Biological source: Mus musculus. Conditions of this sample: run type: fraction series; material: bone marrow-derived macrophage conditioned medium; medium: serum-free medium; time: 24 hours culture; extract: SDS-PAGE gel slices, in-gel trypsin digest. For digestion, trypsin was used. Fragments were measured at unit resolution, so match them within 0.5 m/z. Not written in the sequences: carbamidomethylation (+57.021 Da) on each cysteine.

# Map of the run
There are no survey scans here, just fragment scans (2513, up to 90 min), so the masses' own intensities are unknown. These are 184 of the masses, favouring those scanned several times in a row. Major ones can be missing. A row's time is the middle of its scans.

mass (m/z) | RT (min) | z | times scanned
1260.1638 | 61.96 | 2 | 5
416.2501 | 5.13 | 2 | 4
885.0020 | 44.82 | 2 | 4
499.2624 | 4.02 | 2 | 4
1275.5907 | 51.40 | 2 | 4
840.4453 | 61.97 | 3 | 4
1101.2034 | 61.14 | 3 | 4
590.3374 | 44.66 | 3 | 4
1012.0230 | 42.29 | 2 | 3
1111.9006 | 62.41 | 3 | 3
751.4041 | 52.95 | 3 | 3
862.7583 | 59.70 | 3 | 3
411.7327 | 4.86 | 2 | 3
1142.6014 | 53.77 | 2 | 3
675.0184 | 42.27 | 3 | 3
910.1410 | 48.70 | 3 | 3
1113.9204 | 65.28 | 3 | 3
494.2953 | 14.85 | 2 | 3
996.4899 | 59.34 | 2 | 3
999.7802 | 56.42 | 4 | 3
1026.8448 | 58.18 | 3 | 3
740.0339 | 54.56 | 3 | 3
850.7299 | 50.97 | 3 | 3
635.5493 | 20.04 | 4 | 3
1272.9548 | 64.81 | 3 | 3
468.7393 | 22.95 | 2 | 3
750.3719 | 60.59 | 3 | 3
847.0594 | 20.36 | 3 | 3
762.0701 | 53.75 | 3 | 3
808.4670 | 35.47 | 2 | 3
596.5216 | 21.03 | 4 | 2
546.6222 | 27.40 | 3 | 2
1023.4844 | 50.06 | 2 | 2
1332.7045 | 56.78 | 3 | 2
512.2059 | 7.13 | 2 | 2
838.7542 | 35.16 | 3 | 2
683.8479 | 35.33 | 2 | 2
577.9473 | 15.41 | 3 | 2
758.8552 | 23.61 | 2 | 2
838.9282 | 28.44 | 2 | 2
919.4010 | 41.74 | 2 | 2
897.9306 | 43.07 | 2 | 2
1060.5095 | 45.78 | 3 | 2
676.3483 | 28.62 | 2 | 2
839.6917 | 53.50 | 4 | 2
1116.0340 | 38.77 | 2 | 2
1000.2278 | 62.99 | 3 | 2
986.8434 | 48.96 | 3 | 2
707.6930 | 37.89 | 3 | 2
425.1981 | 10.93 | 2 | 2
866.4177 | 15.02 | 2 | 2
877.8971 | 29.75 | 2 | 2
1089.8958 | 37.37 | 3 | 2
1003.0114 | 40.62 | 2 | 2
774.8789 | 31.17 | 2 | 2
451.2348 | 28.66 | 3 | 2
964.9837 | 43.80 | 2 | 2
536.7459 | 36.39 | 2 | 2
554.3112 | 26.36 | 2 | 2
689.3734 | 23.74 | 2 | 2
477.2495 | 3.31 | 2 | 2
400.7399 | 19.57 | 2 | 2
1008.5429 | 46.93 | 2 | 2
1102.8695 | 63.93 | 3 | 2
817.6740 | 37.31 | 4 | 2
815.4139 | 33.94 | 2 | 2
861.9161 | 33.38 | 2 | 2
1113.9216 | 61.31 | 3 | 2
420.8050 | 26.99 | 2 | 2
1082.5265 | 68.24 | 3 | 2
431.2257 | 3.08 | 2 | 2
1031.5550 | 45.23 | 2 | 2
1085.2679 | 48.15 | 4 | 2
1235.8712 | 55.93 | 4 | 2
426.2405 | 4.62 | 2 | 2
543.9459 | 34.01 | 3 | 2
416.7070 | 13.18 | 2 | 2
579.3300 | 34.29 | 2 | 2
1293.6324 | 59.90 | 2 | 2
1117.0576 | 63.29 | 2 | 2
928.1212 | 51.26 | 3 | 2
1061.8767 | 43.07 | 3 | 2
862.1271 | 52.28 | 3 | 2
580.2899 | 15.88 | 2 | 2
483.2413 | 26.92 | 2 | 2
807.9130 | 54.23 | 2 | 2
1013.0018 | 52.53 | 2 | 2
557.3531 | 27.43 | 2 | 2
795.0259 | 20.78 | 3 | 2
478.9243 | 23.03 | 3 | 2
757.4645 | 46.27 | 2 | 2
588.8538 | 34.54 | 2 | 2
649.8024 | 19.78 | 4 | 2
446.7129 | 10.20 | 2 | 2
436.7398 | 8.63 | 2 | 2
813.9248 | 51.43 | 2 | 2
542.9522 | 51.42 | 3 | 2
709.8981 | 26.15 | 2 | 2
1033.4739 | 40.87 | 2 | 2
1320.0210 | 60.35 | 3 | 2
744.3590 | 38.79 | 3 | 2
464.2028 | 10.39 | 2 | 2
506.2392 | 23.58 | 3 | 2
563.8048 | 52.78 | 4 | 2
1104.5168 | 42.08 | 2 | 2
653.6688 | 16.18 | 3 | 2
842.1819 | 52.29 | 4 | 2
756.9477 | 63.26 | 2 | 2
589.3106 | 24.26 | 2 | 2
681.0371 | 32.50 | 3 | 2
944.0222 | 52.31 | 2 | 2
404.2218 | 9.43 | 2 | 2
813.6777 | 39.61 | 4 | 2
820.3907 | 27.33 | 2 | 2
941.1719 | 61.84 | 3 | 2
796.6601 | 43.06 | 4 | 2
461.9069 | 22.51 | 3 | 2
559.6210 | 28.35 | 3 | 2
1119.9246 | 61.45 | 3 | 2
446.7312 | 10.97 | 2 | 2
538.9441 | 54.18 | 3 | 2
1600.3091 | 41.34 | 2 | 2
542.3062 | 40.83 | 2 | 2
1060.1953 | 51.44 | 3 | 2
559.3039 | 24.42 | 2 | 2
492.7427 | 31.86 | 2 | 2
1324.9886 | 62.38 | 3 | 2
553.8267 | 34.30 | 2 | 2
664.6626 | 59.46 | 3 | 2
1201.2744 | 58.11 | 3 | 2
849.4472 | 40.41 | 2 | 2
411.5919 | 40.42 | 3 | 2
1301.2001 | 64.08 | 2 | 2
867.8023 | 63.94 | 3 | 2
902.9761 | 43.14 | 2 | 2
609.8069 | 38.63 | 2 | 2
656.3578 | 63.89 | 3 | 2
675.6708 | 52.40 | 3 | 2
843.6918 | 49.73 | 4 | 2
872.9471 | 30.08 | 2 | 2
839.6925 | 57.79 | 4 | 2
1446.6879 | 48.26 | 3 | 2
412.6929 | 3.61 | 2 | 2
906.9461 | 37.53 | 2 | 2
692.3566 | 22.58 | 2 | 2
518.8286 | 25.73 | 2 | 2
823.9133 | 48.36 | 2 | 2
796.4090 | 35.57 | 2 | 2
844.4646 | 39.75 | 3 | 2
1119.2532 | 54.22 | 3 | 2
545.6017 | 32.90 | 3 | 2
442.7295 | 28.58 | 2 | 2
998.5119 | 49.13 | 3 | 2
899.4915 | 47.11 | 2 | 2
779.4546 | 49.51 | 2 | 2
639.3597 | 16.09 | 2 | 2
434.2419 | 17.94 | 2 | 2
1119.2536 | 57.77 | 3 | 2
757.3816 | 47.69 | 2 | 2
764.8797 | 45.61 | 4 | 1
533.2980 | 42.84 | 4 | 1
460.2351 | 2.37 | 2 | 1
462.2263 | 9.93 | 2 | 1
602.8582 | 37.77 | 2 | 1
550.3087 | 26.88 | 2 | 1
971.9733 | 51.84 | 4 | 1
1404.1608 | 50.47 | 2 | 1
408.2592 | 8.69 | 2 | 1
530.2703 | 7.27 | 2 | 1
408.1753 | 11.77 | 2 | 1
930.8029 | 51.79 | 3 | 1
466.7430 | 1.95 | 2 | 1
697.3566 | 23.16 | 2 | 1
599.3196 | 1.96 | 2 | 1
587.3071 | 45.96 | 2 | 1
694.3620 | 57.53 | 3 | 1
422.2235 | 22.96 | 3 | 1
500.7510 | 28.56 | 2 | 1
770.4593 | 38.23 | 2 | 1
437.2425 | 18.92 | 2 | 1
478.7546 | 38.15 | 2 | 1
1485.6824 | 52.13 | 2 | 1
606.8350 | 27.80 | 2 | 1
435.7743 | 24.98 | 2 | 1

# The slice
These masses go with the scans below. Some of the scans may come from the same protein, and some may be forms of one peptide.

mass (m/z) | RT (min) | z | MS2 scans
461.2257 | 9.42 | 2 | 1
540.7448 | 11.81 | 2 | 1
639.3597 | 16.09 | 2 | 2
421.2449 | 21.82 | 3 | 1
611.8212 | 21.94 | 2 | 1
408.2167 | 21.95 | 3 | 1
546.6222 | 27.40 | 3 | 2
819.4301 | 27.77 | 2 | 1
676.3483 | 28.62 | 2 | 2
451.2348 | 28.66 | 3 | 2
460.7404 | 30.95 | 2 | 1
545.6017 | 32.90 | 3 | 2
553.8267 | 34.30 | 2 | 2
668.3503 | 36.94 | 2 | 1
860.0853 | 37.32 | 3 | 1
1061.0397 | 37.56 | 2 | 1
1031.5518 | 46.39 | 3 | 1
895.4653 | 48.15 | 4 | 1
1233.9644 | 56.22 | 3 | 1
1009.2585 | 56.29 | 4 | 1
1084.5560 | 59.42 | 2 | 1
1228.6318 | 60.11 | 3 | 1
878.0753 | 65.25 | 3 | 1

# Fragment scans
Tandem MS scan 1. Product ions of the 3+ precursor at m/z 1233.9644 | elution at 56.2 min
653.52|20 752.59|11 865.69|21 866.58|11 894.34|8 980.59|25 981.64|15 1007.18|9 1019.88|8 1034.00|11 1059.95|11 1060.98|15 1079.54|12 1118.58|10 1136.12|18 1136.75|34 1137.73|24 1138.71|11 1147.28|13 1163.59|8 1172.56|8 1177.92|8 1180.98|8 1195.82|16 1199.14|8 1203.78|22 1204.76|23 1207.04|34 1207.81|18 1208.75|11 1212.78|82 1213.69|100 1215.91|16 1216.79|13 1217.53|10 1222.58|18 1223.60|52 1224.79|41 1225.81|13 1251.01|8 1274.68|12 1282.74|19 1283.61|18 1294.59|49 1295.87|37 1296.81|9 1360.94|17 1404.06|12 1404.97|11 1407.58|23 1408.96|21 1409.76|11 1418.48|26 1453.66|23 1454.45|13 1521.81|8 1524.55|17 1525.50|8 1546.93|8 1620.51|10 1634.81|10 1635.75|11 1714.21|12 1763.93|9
Ion assignments: 653.52: y5, 752.59: y6 +V, 865.69: y7 +L, 980.59: y8 +D, 1079.54: y9 +V, 1136.75: y10 +G, 1223.60: y11 +S, 1294.59: y12 +A, 1407.58: y13 +L, 1634.81: y15 +NL, 1763.93: y16 +E, 1404.06: y25++, 1453.66: y26++ +V, 894.34: b8, 1147.28: b20++, 1203.78: b21++ +L, 1360.94: b25++, 1418.48: b26++ +D, 1524.55: b28++ +LV, 1172.56: y21-H2O++, 1118.58: b10-H2O or y10-H2O, 1282.74: y23++ or b23++, 866.58: y7 isotope, 981.64: y8 isotope, 1137.73: y10 isotope, 1224.79: y11 isotope, 1635.75: y15 isotope
Possible peptides:
1. VAQYM[Oxidation]ADVLEDSKDKVQENLLASGVDLVTYITR, probability 0.99
From: V-type proton ATPase subunit C 1 (Atp6v1c1, Q9Z1G3)

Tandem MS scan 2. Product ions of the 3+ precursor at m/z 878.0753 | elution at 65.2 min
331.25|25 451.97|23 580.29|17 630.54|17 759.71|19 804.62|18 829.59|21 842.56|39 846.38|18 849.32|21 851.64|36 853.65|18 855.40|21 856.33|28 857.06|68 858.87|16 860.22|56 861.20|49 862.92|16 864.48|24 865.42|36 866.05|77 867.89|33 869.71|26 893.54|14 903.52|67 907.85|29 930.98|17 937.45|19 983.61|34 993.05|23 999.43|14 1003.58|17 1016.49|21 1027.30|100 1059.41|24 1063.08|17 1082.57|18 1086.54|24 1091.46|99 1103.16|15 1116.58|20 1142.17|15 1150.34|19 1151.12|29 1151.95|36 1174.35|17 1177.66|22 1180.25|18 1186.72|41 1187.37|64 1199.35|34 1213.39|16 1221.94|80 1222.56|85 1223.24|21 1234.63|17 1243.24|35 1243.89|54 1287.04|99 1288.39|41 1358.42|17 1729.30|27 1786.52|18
Ion assignments: 331.25: y3 +ALK, 630.54: y6 +DLA, 846.38: y8 +SE, 903.52: y9 +G, 1016.49: y10 +L, 983.61: y18++, 1027.30: y19++ +S, 1091.46: y20++ +Q, 1222.56: y22++ +DF, 451.97: b3 +[Acetyl]-M[Oxidation]DF, 580.29: b4 +Q, 1174.35: b9, 1358.42: b11 +IA, 865.42: b14++ +EEL, 937.45: b16++ +GS, 1059.41: b18++ +ED, 1151.95: b20++ +LA, 1187.37: b21++ +A, 1243.89: b22++ +L, 856.33: b14-H2O++, 993.05: b17-H2O++, 1234.63: b22-H2O++
Possible peptides:
1. [Acetyl]-M[Oxidation]DFQSCLYAIAEELGSEDLAALK, probability 0.99
From: Caspase-8 (Casp8, O89110)

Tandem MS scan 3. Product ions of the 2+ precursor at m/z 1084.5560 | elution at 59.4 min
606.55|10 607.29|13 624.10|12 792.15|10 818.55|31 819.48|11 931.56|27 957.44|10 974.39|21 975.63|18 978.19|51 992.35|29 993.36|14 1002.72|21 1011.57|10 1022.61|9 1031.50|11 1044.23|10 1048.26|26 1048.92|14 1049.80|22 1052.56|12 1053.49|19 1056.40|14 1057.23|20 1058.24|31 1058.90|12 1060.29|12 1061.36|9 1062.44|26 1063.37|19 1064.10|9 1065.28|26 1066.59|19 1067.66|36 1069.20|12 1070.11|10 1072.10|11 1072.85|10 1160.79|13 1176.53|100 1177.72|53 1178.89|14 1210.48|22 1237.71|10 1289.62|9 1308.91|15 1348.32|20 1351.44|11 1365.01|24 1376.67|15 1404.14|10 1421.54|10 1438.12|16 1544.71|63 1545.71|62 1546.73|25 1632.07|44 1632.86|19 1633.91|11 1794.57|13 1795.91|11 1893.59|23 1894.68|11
Ion assignments: 818.55: y8, 931.56: y9 +L, 1002.72: y10 +A, 1176.53: y12 +SS, 1289.62: y13 +I, 1376.67: y14 +S, 1544.71: y16 +PA, 1632.07: y17 +S, 978.19: y19++ +CY, 624.10: b5, 792.15: b7 +PA, 992.35: b9 +SI, 1421.54: b14, 607.29: b5-NH3, 974.39: b9-H2O, 1062.44: b10-NH3, 819.48: y8 isotope, 993.36: b9 isotope, 1063.37: b10-NH3 isotope, 1177.72: y12 isotope, 1545.71: y16 isotope
Possible peptides:
1. NVCYSPASISSALAM[Oxidation]VLLGAK, probability 0.99
From: Leukocyte elastase inhibitor (Serpinb9, O08797)

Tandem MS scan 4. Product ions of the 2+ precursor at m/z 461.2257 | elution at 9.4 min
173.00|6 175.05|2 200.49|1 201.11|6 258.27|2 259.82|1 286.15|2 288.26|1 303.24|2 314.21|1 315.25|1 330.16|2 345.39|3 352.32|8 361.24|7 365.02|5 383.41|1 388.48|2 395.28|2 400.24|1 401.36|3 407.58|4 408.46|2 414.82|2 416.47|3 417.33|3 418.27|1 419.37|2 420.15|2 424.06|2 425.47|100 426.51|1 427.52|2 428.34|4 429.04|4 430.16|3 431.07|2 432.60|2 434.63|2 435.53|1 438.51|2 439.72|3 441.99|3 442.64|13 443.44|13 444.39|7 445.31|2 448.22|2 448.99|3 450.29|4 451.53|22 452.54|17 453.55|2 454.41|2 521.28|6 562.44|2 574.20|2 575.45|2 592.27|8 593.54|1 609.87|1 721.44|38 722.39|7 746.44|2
Ion assignments: 175.05: y1 +R, 450.29: y3 +M[Oxidation]Q, 521.28: y4 +A, 592.27: y5 +A, 721.44: y6 +E, 361.24: y6++, 201.11: b2 +TV, 330.16: b3 +E, 401.36: b4 +A, 722.39: y6 isotope
Possible peptides:
1. TVEAAM[Oxidation]QR, probability 0.99
From: F-box only protein 22 (Fbxo22, Q78JE5)

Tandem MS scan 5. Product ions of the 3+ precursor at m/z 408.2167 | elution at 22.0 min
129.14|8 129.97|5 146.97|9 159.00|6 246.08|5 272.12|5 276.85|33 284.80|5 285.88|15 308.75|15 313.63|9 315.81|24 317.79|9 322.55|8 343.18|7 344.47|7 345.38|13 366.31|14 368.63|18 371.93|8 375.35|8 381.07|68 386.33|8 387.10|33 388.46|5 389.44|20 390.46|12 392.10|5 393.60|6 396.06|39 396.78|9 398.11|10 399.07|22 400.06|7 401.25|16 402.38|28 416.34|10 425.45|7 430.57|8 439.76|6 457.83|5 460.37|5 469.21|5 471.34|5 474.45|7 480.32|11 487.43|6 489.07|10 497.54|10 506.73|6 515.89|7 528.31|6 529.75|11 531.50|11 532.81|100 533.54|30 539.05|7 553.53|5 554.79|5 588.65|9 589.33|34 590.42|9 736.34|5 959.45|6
Ion assignments: 146.97: y1 +K, 246.08: y2 +V, 345.38: y3 +V, 474.45: y4 +E, 589.33: y5 +D, 736.34: y6 +M[Oxidation], 368.63: y6++, 425.45: y7++ +L, 532.81: y9++ +KS, 389.44: y10+++ +T, 159.00: b2 +GT, 487.43: b5 +KSL, 317.79: b6++ +M[Oxidation], 375.35: b7++ +D, 439.76: b8++ +E, 489.07: b9++ +V, 539.05: b10++ +V, 129.14: y1-H2O, 416.34: y7-H2O++, 308.75: b6-H2O++, 366.31: b7-H2O++, 959.45: b9-H2O, 480.32: b9-H2O++, 529.75: b10-H2O++, 402.38: prec-H2O+++, 590.42: y5 isotope
Possible peptides:
1. GTKSLM[Oxidation]DEVVK, probability 0.99
From: Phosphoglycerate kinase 1 (Pgk1, P09411)

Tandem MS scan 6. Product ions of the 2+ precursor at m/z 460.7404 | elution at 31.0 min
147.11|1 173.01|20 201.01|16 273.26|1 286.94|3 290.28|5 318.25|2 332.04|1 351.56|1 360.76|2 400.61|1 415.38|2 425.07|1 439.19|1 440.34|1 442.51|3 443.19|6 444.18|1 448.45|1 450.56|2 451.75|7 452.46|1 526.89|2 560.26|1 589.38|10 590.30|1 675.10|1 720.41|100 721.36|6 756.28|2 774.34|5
Ion assignments: 589.38: y5, 720.41: y6 +M, 360.76: y6++, 201.01: b2 +SL, 774.34: b7, 756.28: b7-H2O, 173.01: a2, 451.75: prec-H2O++, 590.30: y5 isotope, 721.36: y6 isotope
Possible peptides:
1. SLMDEVVK, probability 0.95
From: Phosphoglycerate kinase 1 (Pgk1, P09411)

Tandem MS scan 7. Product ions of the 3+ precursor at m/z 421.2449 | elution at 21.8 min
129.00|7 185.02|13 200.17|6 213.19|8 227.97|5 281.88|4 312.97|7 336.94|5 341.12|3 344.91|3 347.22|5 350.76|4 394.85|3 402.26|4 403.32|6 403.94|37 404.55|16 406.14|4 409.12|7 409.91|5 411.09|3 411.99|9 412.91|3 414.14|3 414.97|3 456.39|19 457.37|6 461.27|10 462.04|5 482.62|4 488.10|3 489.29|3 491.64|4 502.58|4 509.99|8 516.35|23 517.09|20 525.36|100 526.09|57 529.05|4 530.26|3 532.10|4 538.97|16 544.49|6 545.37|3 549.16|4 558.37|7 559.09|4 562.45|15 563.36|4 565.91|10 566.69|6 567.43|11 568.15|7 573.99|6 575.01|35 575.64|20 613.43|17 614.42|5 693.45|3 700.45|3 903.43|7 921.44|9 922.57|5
Ion assignments: 562.45: y5, 281.88: y5++, 693.45: y6 +M, 403.94: y7++ +L, 921.44: y8 +D, 461.27: y8++, 525.36: y9++ +K, 575.01: y10++ +V, 213.19: b2 +IV, 456.39: b4 +KD, 700.45: b6 +LM, 558.37: b10++, 516.35: y9-H2O++, 565.91: y10-H2O++, 563.36: y5 isotope, 922.57: y8 isotope
Possible peptides:
1. IVKDLMSKAEK, probability 0.99
From: Phosphoglycerate kinase 1 (Pgk1, P09411)

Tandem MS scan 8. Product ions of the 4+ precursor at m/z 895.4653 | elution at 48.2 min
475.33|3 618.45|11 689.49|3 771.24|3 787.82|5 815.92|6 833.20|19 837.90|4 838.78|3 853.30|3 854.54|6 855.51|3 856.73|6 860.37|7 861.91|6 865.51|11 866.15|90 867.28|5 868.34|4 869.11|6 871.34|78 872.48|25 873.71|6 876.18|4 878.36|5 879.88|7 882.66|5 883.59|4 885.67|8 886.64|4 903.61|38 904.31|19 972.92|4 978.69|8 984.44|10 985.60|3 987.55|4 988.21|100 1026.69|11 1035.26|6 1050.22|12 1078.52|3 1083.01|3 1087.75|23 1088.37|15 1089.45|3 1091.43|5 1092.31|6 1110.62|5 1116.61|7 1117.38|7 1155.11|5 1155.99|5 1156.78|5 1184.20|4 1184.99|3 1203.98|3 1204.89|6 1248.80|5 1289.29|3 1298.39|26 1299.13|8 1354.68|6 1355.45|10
Ion assignments: 618.45: y6, 871.34: y9 +PGV, 984.44: y10 +L, 1035.26: b20++, 1248.80: b24++, 833.20: b24+++, 1298.39: b25++ +V, 866.15: b25+++, 1354.68: b26++ +L, 903.61: b26+++, 988.21: b29+++ +PGV, 1050.22: b31+++ +DA, 1087.75: b32+++ or y33-H2O+++, 872.48: y9 isotope, 985.60: y10 isotope
Possible peptides:
1. WNTEDKVSHVSTGGGASLELLEGKVLPGVDALSNV, probability 0.90
From: Phosphoglycerate kinase 1 (Pgk1, P09411)

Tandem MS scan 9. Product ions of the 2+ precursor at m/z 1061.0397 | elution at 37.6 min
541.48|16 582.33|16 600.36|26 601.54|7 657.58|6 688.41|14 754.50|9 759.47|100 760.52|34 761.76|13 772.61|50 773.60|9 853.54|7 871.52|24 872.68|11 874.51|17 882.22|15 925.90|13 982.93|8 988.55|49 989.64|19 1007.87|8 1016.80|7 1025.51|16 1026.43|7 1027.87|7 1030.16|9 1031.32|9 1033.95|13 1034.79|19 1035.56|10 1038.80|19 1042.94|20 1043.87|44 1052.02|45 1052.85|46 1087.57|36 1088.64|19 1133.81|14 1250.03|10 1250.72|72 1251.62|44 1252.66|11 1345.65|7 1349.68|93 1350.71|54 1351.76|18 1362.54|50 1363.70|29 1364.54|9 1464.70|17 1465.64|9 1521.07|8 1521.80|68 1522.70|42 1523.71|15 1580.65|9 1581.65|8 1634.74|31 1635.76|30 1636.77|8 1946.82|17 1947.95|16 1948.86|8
Ion assignments: 541.48: y5, 688.41: y6 +F, 759.47: y7 +A, 874.51: y8 +D, 988.55: y9 +N, 1087.57: y10 +V, 1250.72: y11 +Y, 1349.68: y12 +V, 1464.70: y13 +D, 1521.80: y14 +G, 1634.74: y15 +L, 882.22: y16++ +K, 925.90: y17++ +S, 1025.51: y19++ +SL, 600.36: b6, 657.58: b7 +G, 772.61: b8 +D, 871.52: b9 +V, 1034.79: b10 +Y, 1133.81: b11 +V, 1362.54: b13 +ND, 1580.65: b15 +AF, 1946.82: b19, 582.33: b6-H2O, 754.50: b8-H2O, 853.54: b9-H2O, 1345.65: b13-NH3, 1052.02: prec-H2O++, 601.54: b6 isotope, 760.52: y7 isotope, 773.60: b8 isotope, 872.68: b9 isotope, 989.64: y9 isotope, 1088.64: y10 isotope, 1251.62: y11 isotope, 1350.71: y12 isotope, 1363.70: b13 isotope, 1465.64: y13 isotope, 1522.70: y14 isotope, 1581.65: b15 isotope, 1635.76: y15 isotope, 1947.95: b19 isotope
Possible peptides:
1. ASLSKLGDVYVNDAFGTAHR, probability 0.99
From: Phosphoglycerate kinase 1 (Pgk1, P09411) (or a close relative)

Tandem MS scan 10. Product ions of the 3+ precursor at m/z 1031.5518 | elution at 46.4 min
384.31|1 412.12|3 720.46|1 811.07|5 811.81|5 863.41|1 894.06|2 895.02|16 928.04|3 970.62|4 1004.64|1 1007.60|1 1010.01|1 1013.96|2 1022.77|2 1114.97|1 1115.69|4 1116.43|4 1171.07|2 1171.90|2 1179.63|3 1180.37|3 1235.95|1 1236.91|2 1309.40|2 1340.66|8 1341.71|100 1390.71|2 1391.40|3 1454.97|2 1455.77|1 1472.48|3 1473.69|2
Ion assignments: 720.46: y6, 1007.60: y9 +SSL, 811.07: y14++, 1115.69: y19++, 1179.63: y20++ +Q, 1390.71: y24++, 412.12: b5
Possible peptides:
1. AIGAVPLIQGEYM[Oxidation]IPCEKVSSLPTVYLK, probability 0.90
From: Cathepsin D (Ctsd, P18242)

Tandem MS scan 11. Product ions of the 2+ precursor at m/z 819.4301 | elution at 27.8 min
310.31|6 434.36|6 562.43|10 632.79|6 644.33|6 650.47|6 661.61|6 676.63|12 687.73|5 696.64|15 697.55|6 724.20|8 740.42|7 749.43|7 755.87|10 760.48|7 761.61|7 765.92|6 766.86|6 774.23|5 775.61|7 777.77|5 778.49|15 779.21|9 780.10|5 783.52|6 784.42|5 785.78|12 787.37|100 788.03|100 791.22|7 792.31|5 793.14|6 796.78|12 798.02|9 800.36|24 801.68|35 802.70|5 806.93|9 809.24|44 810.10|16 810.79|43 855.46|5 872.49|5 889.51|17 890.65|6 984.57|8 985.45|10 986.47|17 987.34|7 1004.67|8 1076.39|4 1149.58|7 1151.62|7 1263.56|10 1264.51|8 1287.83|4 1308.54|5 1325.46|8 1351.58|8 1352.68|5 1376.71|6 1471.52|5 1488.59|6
Relative to scan 5, this peptide measures about 415.22 Da heavier. Moved by the same mass: that scan's y1 to 562.43 (y5 here), y3 to 760.48 (y7 here), y4 to 889.51 (y8 here), y5 to 1004.67 (y9 here), y6 to 1151.62 (y10 here).
Ion assignments: 434.36: y4, 562.43: y5 +K, 760.48: y7 +VV, 889.51: y8 +E, 1004.67: y9 +D, 1151.62: y10 +M[Oxidation], 632.79: y11++ +L, 1351.58: y12 +S, 676.63: y12++, 740.42: y13++ +K, 749.43: b7, 1076.39: b10 +EVV, 1376.71: b13 +KAT, 644.33: y6-NH3, 872.49: y8-NH3, 986.47: y9-H2O, 810.79: prec-H2O++, 890.65: y8 isotope, 987.34: y9-H2O isotope, 1352.68: y12 isotope
Possible peptides:
1. GTKSLM[Oxidation]DEVVKATSR, probability 0.99
From: Phosphoglycerate kinase 1 (Pgk1, P09411)

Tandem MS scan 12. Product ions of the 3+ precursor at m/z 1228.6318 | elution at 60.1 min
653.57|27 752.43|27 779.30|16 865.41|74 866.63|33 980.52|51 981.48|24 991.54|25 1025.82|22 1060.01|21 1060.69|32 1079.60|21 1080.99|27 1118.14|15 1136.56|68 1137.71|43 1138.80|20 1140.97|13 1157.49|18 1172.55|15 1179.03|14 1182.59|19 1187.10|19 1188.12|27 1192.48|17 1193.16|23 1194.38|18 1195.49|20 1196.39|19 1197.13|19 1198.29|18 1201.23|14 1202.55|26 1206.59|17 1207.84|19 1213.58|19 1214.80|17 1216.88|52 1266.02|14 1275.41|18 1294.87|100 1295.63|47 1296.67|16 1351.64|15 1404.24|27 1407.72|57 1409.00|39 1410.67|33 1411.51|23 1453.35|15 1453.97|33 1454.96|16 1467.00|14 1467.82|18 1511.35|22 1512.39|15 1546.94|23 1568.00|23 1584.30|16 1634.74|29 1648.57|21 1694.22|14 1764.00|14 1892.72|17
Compared with scan 1, the neutral mass is about 16.00 Da lighter. Recurring here: that scan's y9, y10, y12, y13, y15, y16, y25++ and y26++. Shifted by that mass, divided by the ion's charge: scan 1's b21++ to 1195.49, b26++ to 1410.67.
Ion assignments: 653.57: y5, 752.43: y6 +V, 865.41: y7 +L, 980.52: y8 +D, 1079.60: y9 +V, 1136.56: y10 +G, 1294.87: y12 +AS, 1407.72: y13 +L, 1634.74: y15 +NL, 1764.00: y16 +E, 1060.01: y19++ +KVQ, 1404.24: y25++, 1453.35: y26++ +V, 779.30: b7, 991.54: b9 +VL, 1195.49: b21++, 1410.67: b26++, 1467.00: b27++ +L, 1648.57: b30++ +VTY, 1206.59: y11-NH3, 981.48: y8 isotope, 1137.71: y10 isotope
Possible peptides:
1. VAQYMADVLEDSKDKVQENLLASGVDLVTYITR, probability 0.99
From: V-type proton ATPase subunit C 1 (Atp6v1c1, Q9Z1G3)

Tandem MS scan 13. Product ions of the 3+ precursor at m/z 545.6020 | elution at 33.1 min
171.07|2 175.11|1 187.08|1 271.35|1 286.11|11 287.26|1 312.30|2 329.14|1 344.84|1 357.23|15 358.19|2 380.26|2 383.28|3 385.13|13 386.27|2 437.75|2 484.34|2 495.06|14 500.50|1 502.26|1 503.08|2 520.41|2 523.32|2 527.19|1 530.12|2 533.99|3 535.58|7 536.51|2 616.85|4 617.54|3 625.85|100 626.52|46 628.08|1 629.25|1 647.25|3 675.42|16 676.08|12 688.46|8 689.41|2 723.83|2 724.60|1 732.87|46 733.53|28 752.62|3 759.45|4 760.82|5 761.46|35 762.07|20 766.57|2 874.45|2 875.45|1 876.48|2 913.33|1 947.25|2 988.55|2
Compared with scan 9, this peptide measures about 486.28 Da lighter. The peaks in common include scan 9's y6, y7, y8 and y9. Moved by the same mass: that scan's b8 to 286.11 (b3 here), b9 to 385.13 (b4 here), b13 to 876.48 (b8 here).
Ion assignments: 383.28: y3 +AHR, 484.34: y4 +T, 688.46: y6 +FG, 759.45: y7 +A, 380.26: y7++, 874.45: y8 +D, 988.55: y9 +N, 495.06: y9++, 625.85: y11++ +YV, 675.42: y12++ +V, 732.87: y13++ +D, 286.11: b3 +LGD, 385.13: b4 +V, 876.48: b8, 523.32: y5-H2O, 616.85: y11-H2O++, 752.62: y14-H2O++, 357.23: a4, 761.46: b7 or y14++, 386.27: b4 isotope, 689.41: y6 isotope, 875.45: y8 isotope
Possible peptides:
1. LGDVYVNDAFGTAHR, probability 0.99
From: Phosphoglycerate kinase 1 (Pgk1, P09411) (or a close relative)

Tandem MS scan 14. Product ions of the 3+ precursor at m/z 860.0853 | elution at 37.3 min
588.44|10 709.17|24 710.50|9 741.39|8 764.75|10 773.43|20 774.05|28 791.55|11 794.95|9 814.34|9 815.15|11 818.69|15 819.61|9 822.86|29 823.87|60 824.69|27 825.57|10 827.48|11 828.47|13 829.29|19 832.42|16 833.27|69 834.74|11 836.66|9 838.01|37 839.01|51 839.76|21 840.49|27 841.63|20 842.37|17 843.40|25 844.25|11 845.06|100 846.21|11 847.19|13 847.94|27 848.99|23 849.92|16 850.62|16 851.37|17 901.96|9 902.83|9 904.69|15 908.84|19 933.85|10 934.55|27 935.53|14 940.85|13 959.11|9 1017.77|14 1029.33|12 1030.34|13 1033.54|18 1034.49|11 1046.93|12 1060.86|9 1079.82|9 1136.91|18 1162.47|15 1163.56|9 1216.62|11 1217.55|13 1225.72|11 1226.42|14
Ion assignments: 934.55: y8, 1033.54: y9 +V, 1162.47: y10 +E, 833.27: y14++, 901.96: y15++ +H, 1225.72: y20++, 588.44: b9++, 709.17: b11++ +QL, 773.43: b12++ +E, 822.86: b13++ +V, 851.37: b14++ +G, 1216.62: b20++ or y20-H2O++, 935.53: y8 isotope, 1034.49: y9 isotope, 1163.56: y10 isotope
Possible peptides:
1. KAYWQVHM[Oxidation]DQLEVGNELTLCK, probability 0.99
From: Cathepsin D (Ctsd, P18242)

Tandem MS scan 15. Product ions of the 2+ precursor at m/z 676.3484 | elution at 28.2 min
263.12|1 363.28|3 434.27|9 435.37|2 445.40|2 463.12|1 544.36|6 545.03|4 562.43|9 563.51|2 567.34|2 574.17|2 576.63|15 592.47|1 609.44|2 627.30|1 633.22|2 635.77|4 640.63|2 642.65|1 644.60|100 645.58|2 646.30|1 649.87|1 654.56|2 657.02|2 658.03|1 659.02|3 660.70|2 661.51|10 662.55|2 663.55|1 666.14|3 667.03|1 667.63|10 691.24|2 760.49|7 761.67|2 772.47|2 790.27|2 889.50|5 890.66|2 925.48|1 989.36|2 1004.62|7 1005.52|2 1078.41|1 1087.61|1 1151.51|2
Against scan 11, the neutral mass is about 286.16 Da lighter. The peaks in common include scan 11's y4, y5, y7, y8 and y9.
Ion assignments: 363.28: y3 +TSR, 434.27: y4 +A, 562.43: y5 +K, 661.51: y6 +V, 760.49: y7 +V, 889.50: y8 +E, 1004.62: y9 +D, 576.63: y10++ +M[Oxidation], 544.36: y5-H2O, 574.17: b5-H2O, 667.63: prec-H2O++, 435.37: y4 isotope, 563.51: y5 isotope, 662.55: y6 isotope, 761.67: y7 isotope, 890.66: y8 isotope, 1005.52: y9 isotope
Possible peptides:
1. SLM[Oxidation]DEVVKATSR, probability 0.99
From: Phosphoglycerate kinase 1 (Pgk1, P09411)

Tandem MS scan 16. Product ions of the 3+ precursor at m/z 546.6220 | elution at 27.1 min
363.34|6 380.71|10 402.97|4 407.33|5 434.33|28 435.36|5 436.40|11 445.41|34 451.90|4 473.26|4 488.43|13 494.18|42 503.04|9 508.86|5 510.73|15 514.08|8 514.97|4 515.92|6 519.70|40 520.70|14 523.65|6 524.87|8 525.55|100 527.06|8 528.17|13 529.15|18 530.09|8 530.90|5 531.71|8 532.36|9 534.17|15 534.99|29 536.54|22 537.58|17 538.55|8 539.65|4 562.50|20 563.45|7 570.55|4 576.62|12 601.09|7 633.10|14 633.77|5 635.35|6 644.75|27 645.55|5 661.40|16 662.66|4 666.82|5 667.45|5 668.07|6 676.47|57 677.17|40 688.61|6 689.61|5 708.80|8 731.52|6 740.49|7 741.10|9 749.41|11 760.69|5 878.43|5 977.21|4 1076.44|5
The same neutral mass as scan 11, at another charge. Recurring here: scan 11's b7, b10, y4, y5, y7, y11++, y12++ and y13++.
Ion assignments: 363.34: y3 +TSR, 434.33: y4 +A, 562.50: y5 +K, 661.40: y6 +V, 760.69: y7 +V, 380.71: y7++, 445.41: y8++ +E, 503.04: y9++ +D, 576.62: y10++ +M[Oxidation], 633.10: y11++ +L, 676.47: y12++ +S, 740.49: y13++ +K, 494.18: y13+++, 749.41: b7, 878.43: b8 +E, 1076.44: b10 +VV, 436.40: y8-H2O++, 435.36: y4 isotope, 563.45: y5 isotope
Possible peptides:
1. GTKSLM[Oxidation]DEVVKATSR, probability 0.99
From: Phosphoglycerate kinase 1 (Pgk1, P09411)

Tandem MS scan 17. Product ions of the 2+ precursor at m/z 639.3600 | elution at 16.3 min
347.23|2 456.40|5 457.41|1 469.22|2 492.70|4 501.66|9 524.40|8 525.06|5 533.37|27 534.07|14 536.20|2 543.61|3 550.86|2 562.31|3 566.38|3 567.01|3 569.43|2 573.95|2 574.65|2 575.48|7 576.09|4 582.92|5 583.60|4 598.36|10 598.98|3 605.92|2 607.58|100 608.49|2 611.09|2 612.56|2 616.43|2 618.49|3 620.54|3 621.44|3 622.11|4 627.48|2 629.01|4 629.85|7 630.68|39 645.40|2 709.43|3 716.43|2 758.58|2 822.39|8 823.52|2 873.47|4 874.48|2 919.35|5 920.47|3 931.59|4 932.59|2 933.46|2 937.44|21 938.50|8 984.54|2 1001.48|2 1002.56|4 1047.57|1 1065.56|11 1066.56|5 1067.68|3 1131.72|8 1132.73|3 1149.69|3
Compared with scan 7, the neutral mass is about 15.99 Da heavier. Recurring here: scan 7's b4 and y5. Shifted by that mass, divided by the ion's charge: scan 7's b6 to 716.43, y6 to 709.43, y8 to 937.44, y9++ to 533.37.
Ion assignments: 347.23: y3 +AEK, 562.31: y5 +SK, 709.43: y6 +M[Oxidation], 822.39: y7 +L, 937.44: y8 +D, 1065.56: y9 +K, 533.37: y9++, 456.40: b4, 569.43: b5 +L, 716.43: b6 +M[Oxidation], 931.59: b8 +SK, 1002.56: b9 +A, 501.66: b9++, 1131.72: b10 +E, 630.68: prec-H2O++, 823.52: y7 isotope, 932.59: b8 isotope, 938.50: y8 isotope, 1066.56: y9 isotope, 1132.73: b10 isotope
Possible peptides:
1. IVKDLM[Oxidation]SKAEK, probability 0.99
From: Phosphoglycerate kinase 1 (Pgk1, P09411)

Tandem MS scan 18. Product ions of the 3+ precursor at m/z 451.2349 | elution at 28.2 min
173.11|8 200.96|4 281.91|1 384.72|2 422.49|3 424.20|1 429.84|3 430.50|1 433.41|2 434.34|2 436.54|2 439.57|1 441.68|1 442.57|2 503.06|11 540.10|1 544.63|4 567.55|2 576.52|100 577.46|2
Ion assignments: 503.06: y9++, 576.52: y10++ +M[Oxidation], 422.49: y11+++ +L, 200.96: b2 +SL, 173.11: a2
Possible peptides:
1. SLM[Oxidation]DEVVKATSR, probability 0.90
From: Phosphoglycerate kinase 1 (Pgk1, P09411)

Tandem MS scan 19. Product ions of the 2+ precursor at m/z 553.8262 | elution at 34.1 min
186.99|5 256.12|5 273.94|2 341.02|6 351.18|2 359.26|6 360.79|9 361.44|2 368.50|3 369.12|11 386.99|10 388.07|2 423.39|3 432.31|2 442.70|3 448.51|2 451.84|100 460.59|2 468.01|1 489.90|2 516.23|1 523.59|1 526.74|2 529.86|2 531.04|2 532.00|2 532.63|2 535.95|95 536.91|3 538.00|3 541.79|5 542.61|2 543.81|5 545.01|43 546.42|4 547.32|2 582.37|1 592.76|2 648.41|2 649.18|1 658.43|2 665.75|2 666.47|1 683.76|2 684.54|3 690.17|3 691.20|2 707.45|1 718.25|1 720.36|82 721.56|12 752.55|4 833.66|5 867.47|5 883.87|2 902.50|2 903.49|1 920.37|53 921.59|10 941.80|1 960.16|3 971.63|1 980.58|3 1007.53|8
Ion assignments: 720.36: y6, 360.79: y6++, 920.37: y8 +SL, 1007.53: y9 +S, 186.99: b2 +VS, 386.99: b4 +SL, 451.84: y8-H2O++, 256.12: b3-H2O, 369.12: b4-H2O, 359.26: a4, 545.01: prec-H2O++, 388.07: b4 isotope
Possible peptides:
1. VSSLPTVYLK, probability 0.99
From: Cathepsin D (Ctsd, P18242)

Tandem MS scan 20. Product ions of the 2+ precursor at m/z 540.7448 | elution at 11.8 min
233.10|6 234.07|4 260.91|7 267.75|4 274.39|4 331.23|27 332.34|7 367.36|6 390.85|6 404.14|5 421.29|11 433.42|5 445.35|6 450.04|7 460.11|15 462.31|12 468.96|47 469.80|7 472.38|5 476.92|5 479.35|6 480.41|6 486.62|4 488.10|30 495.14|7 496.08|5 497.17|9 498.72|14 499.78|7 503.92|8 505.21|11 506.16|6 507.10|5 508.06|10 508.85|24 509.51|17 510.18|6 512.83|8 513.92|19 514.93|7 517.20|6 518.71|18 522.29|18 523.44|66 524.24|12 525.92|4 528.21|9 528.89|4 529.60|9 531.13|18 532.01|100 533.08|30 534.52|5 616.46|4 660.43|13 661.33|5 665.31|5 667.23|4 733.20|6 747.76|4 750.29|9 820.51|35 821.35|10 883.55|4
Ion assignments: 331.23: y3 +PSK, 445.35: y4 +N, 660.43: y6 +QS, 820.51: y7 +C, 421.29: b3 +M[Oxidation]LC, 750.29: b6 +QSN, 233.10: a2, 532.01: prec-H2O++, 661.33: y6 isotope, 821.35: y7 isotope
Possible peptides:
1. M[Oxidation]LCQSNPSK, probability 0.99
From: Leukocyte elastase inhibitor (Serpinb9, O08797)

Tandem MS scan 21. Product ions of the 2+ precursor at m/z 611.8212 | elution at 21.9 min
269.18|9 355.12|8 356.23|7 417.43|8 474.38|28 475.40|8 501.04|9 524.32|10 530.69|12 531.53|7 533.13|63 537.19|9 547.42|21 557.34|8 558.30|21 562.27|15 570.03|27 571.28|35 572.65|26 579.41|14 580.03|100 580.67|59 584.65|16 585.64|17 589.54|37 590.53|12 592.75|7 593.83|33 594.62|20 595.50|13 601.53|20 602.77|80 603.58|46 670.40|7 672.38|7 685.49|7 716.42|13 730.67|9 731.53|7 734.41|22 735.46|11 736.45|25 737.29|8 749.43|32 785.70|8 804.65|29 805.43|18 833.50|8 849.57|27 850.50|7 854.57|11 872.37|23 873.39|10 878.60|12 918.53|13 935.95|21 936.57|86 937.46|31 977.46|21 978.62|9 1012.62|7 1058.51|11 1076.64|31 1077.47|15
The same neutral mass as scan 5, at another charge and at about the same time. The peaks in common include that scan's y4, y5, y6 and y9++.
Ion assignments: 474.38: y4, 589.54: y5 +D, 736.45: y6 +M[Oxidation], 849.57: y7 +L, 936.57: y8 +S, 533.13: y9++ +K, 749.43: b7, 878.60: b8 +E, 977.46: b9 +V, 1076.64: b10 +V, 918.53: y8-H2O, 269.18: b3-H2O, 1058.51: b10-H2O, 602.77: prec-H2O++, 475.40: y4 isotope, 590.53: y5 isotope, 737.29: y6 isotope, 937.46: y8 isotope, 978.62: b9 isotope, 1077.47: b10 isotope
Possible peptides:
1. GTKSLM[Oxidation]DEVVK, probability 0.99
From: Phosphoglycerate kinase 1 (Pgk1, P09411)

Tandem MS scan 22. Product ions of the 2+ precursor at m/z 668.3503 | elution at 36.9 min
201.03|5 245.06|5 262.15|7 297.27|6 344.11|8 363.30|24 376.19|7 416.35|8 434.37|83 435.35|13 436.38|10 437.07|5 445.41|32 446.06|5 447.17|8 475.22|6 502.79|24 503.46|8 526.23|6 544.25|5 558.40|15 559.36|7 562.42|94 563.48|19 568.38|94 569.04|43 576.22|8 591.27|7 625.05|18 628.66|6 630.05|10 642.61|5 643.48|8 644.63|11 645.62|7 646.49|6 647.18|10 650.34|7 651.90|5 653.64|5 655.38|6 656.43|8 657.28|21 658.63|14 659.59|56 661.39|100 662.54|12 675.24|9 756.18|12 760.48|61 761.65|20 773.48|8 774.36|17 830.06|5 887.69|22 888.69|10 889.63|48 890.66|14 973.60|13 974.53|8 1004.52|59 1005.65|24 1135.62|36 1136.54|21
Compared with scan 15, the neutral mass is about 16.00 Da lighter. The peaks in common include scan 15's y3, y4, y5, y6, y7, y8 and y9. Moved by the same mass, divided by the ion's charge: scan 15's y10++ to 568.38.
Ion assignments: 262.15: y2 +SR, 363.30: y3 +T, 434.37: y4 +A, 562.42: y5 +K, 661.39: y6 +V, 760.48: y7 +V, 889.63: y8 +E, 445.41: y8++, 1004.52: y9 +D, 502.79: y9++, 1135.62: y10 +M, 568.38: y10++, 625.05: y11++ +L, 201.03: b2 +SL, 447.17: b4 +MD, 576.22: b5 +E, 675.24: b6 +V, 774.36: b7 +V, 973.60: b9 +KA, 245.06: y2-NH3, 416.35: y4-H2O, 544.25: y5-H2O, 643.48: y6-H2O, 558.40: b5-H2O, 657.28: b6-H2O, 659.59: prec-H2O++, 435.35: y4 isotope, 559.36: b5-H2O isotope, 563.48: y5 isotope, 662.54: y6 isotope, 761.65: y7 isotope, 890.66: y8 isotope, 974.53: b9 isotope, 1005.65: y9 isotope, 1136.54: y10 isotope
Possible peptides:
1. SLMDEVVKATSR, probability 0.99
From: Phosphoglycerate kinase 1 (Pgk1, P09411)

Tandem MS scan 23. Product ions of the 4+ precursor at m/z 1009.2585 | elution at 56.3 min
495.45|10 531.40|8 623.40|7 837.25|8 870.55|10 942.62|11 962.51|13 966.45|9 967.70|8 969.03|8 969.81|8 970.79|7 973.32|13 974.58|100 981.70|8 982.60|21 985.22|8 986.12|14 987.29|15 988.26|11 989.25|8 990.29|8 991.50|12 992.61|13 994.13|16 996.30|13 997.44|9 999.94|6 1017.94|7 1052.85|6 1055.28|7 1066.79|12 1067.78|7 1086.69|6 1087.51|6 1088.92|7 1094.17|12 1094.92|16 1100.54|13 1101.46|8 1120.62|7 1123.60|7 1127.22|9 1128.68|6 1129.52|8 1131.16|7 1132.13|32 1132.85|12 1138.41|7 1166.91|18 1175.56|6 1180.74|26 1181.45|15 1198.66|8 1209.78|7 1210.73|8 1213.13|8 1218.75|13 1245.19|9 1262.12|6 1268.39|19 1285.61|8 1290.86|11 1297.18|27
Ion assignments: 495.45: y4, 623.40: y5 +Q, 837.25: y7 +TI, 966.45: y8 +E, 942.62: b17++, 991.50: b18++ +P, 1210.73: b22++, 986.12: b27+++, 1100.54: b30+++ +LET, 1180.74: b32+++ +IQ, 1218.75: b33+++ +N
Possible peptides:
1. FHGILDQGEGVLIIFDEPPVDKTYEAALETIQNM[Oxidation]SK, probability 0.90
From: 26S proteasome non-ATPase regulatory subunit 11 (Psmd11, Q8BG32)

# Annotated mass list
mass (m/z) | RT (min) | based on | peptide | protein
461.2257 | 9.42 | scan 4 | TVEAAM[Oxidation]QR | Fbxo22
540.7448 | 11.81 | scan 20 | M[Oxidation]LCQSNPSK | Serpinb9
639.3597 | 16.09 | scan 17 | IVKDLM[Oxidation]SKAEK | Pgk1
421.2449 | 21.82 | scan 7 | IVKDLMSKAEK | Pgk1
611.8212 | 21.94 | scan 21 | GTKSLM[Oxidation]DEVVK | Pgk1
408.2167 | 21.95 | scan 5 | GTKSLM[Oxidation]DEVVK | Pgk1
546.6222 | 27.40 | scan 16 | GTKSLM[Oxidation]DEVVKATSR | Pgk1
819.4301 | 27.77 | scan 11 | GTKSLM[Oxidation]DEVVKATSR | Pgk1
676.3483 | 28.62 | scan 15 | SLM[Oxidation]DEVVKATSR | Pgk1
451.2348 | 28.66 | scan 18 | SLM[Oxidation]DEVVKATSR | Pgk1
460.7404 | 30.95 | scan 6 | SLMDEVVK | Pgk1
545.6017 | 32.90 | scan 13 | LGDVYVNDAFGTAHR | Pgk1 (or a close relative)
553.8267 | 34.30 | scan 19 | VSSLPTVYLK | Ctsd
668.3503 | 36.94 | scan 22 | SLMDEVVKATSR | Pgk1
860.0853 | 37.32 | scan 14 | KAYWQVHM[Oxidation]DQLEVGNELTLCK | Ctsd
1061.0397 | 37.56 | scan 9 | ASLSKLGDVYVNDAFGTAHR | Pgk1 (or a close relative)
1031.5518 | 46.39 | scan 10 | AIGAVPLIQGEYM[Oxidation]IPCEKVSSLPTVYLK | Ctsd
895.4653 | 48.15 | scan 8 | WNTEDKVSHVSTGGGASLELLEGKVLPGVDALSNV | Pgk1
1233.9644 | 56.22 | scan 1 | VAQYM[Oxidation]ADVLEDSKDKVQENLLASGVDLVTYITR | Atp6v1c1
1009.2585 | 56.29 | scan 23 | FHGILDQGEGVLIIFDEPPVDKTYEAALETIQNM[Oxidation]SK | Psmd11
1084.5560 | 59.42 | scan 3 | NVCYSPASISSALAM[Oxidation]VLLGAK | Serpinb9
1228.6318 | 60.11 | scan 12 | VAQYMADVLEDSKDKVQENLLASGVDLVTYITR | Atp6v1c1
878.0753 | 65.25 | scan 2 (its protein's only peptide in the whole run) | [Acetyl]-M[Oxidation]DFQSCLYAIAEELGSEDLAALK | Casp8 (rests on one peptide)

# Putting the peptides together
- Scans 3 and 20: 2 peptides of Leukocyte elastase inhibitor (Serpinb9, O08797). These scans cover residues 18-47 of its 374 residues.
- Scans 5, 6, 7, 8, 9, 11, 13, 15, 16, 17, 18, 21 and 22: 8 peptides of Phosphoglycerate kinase 1 (Pgk1, P09411). These scans cover residues 152-171, 265-275, 351-365 and 383-417 of its 417 residues. 2 of the peptides could also come from a close relative.
- Scans 10, 14 and 19: 3 peptides of Cathepsin D (Ctsd, P18242). These scans cover residues 265-285 and 312-339 of its 410 residues.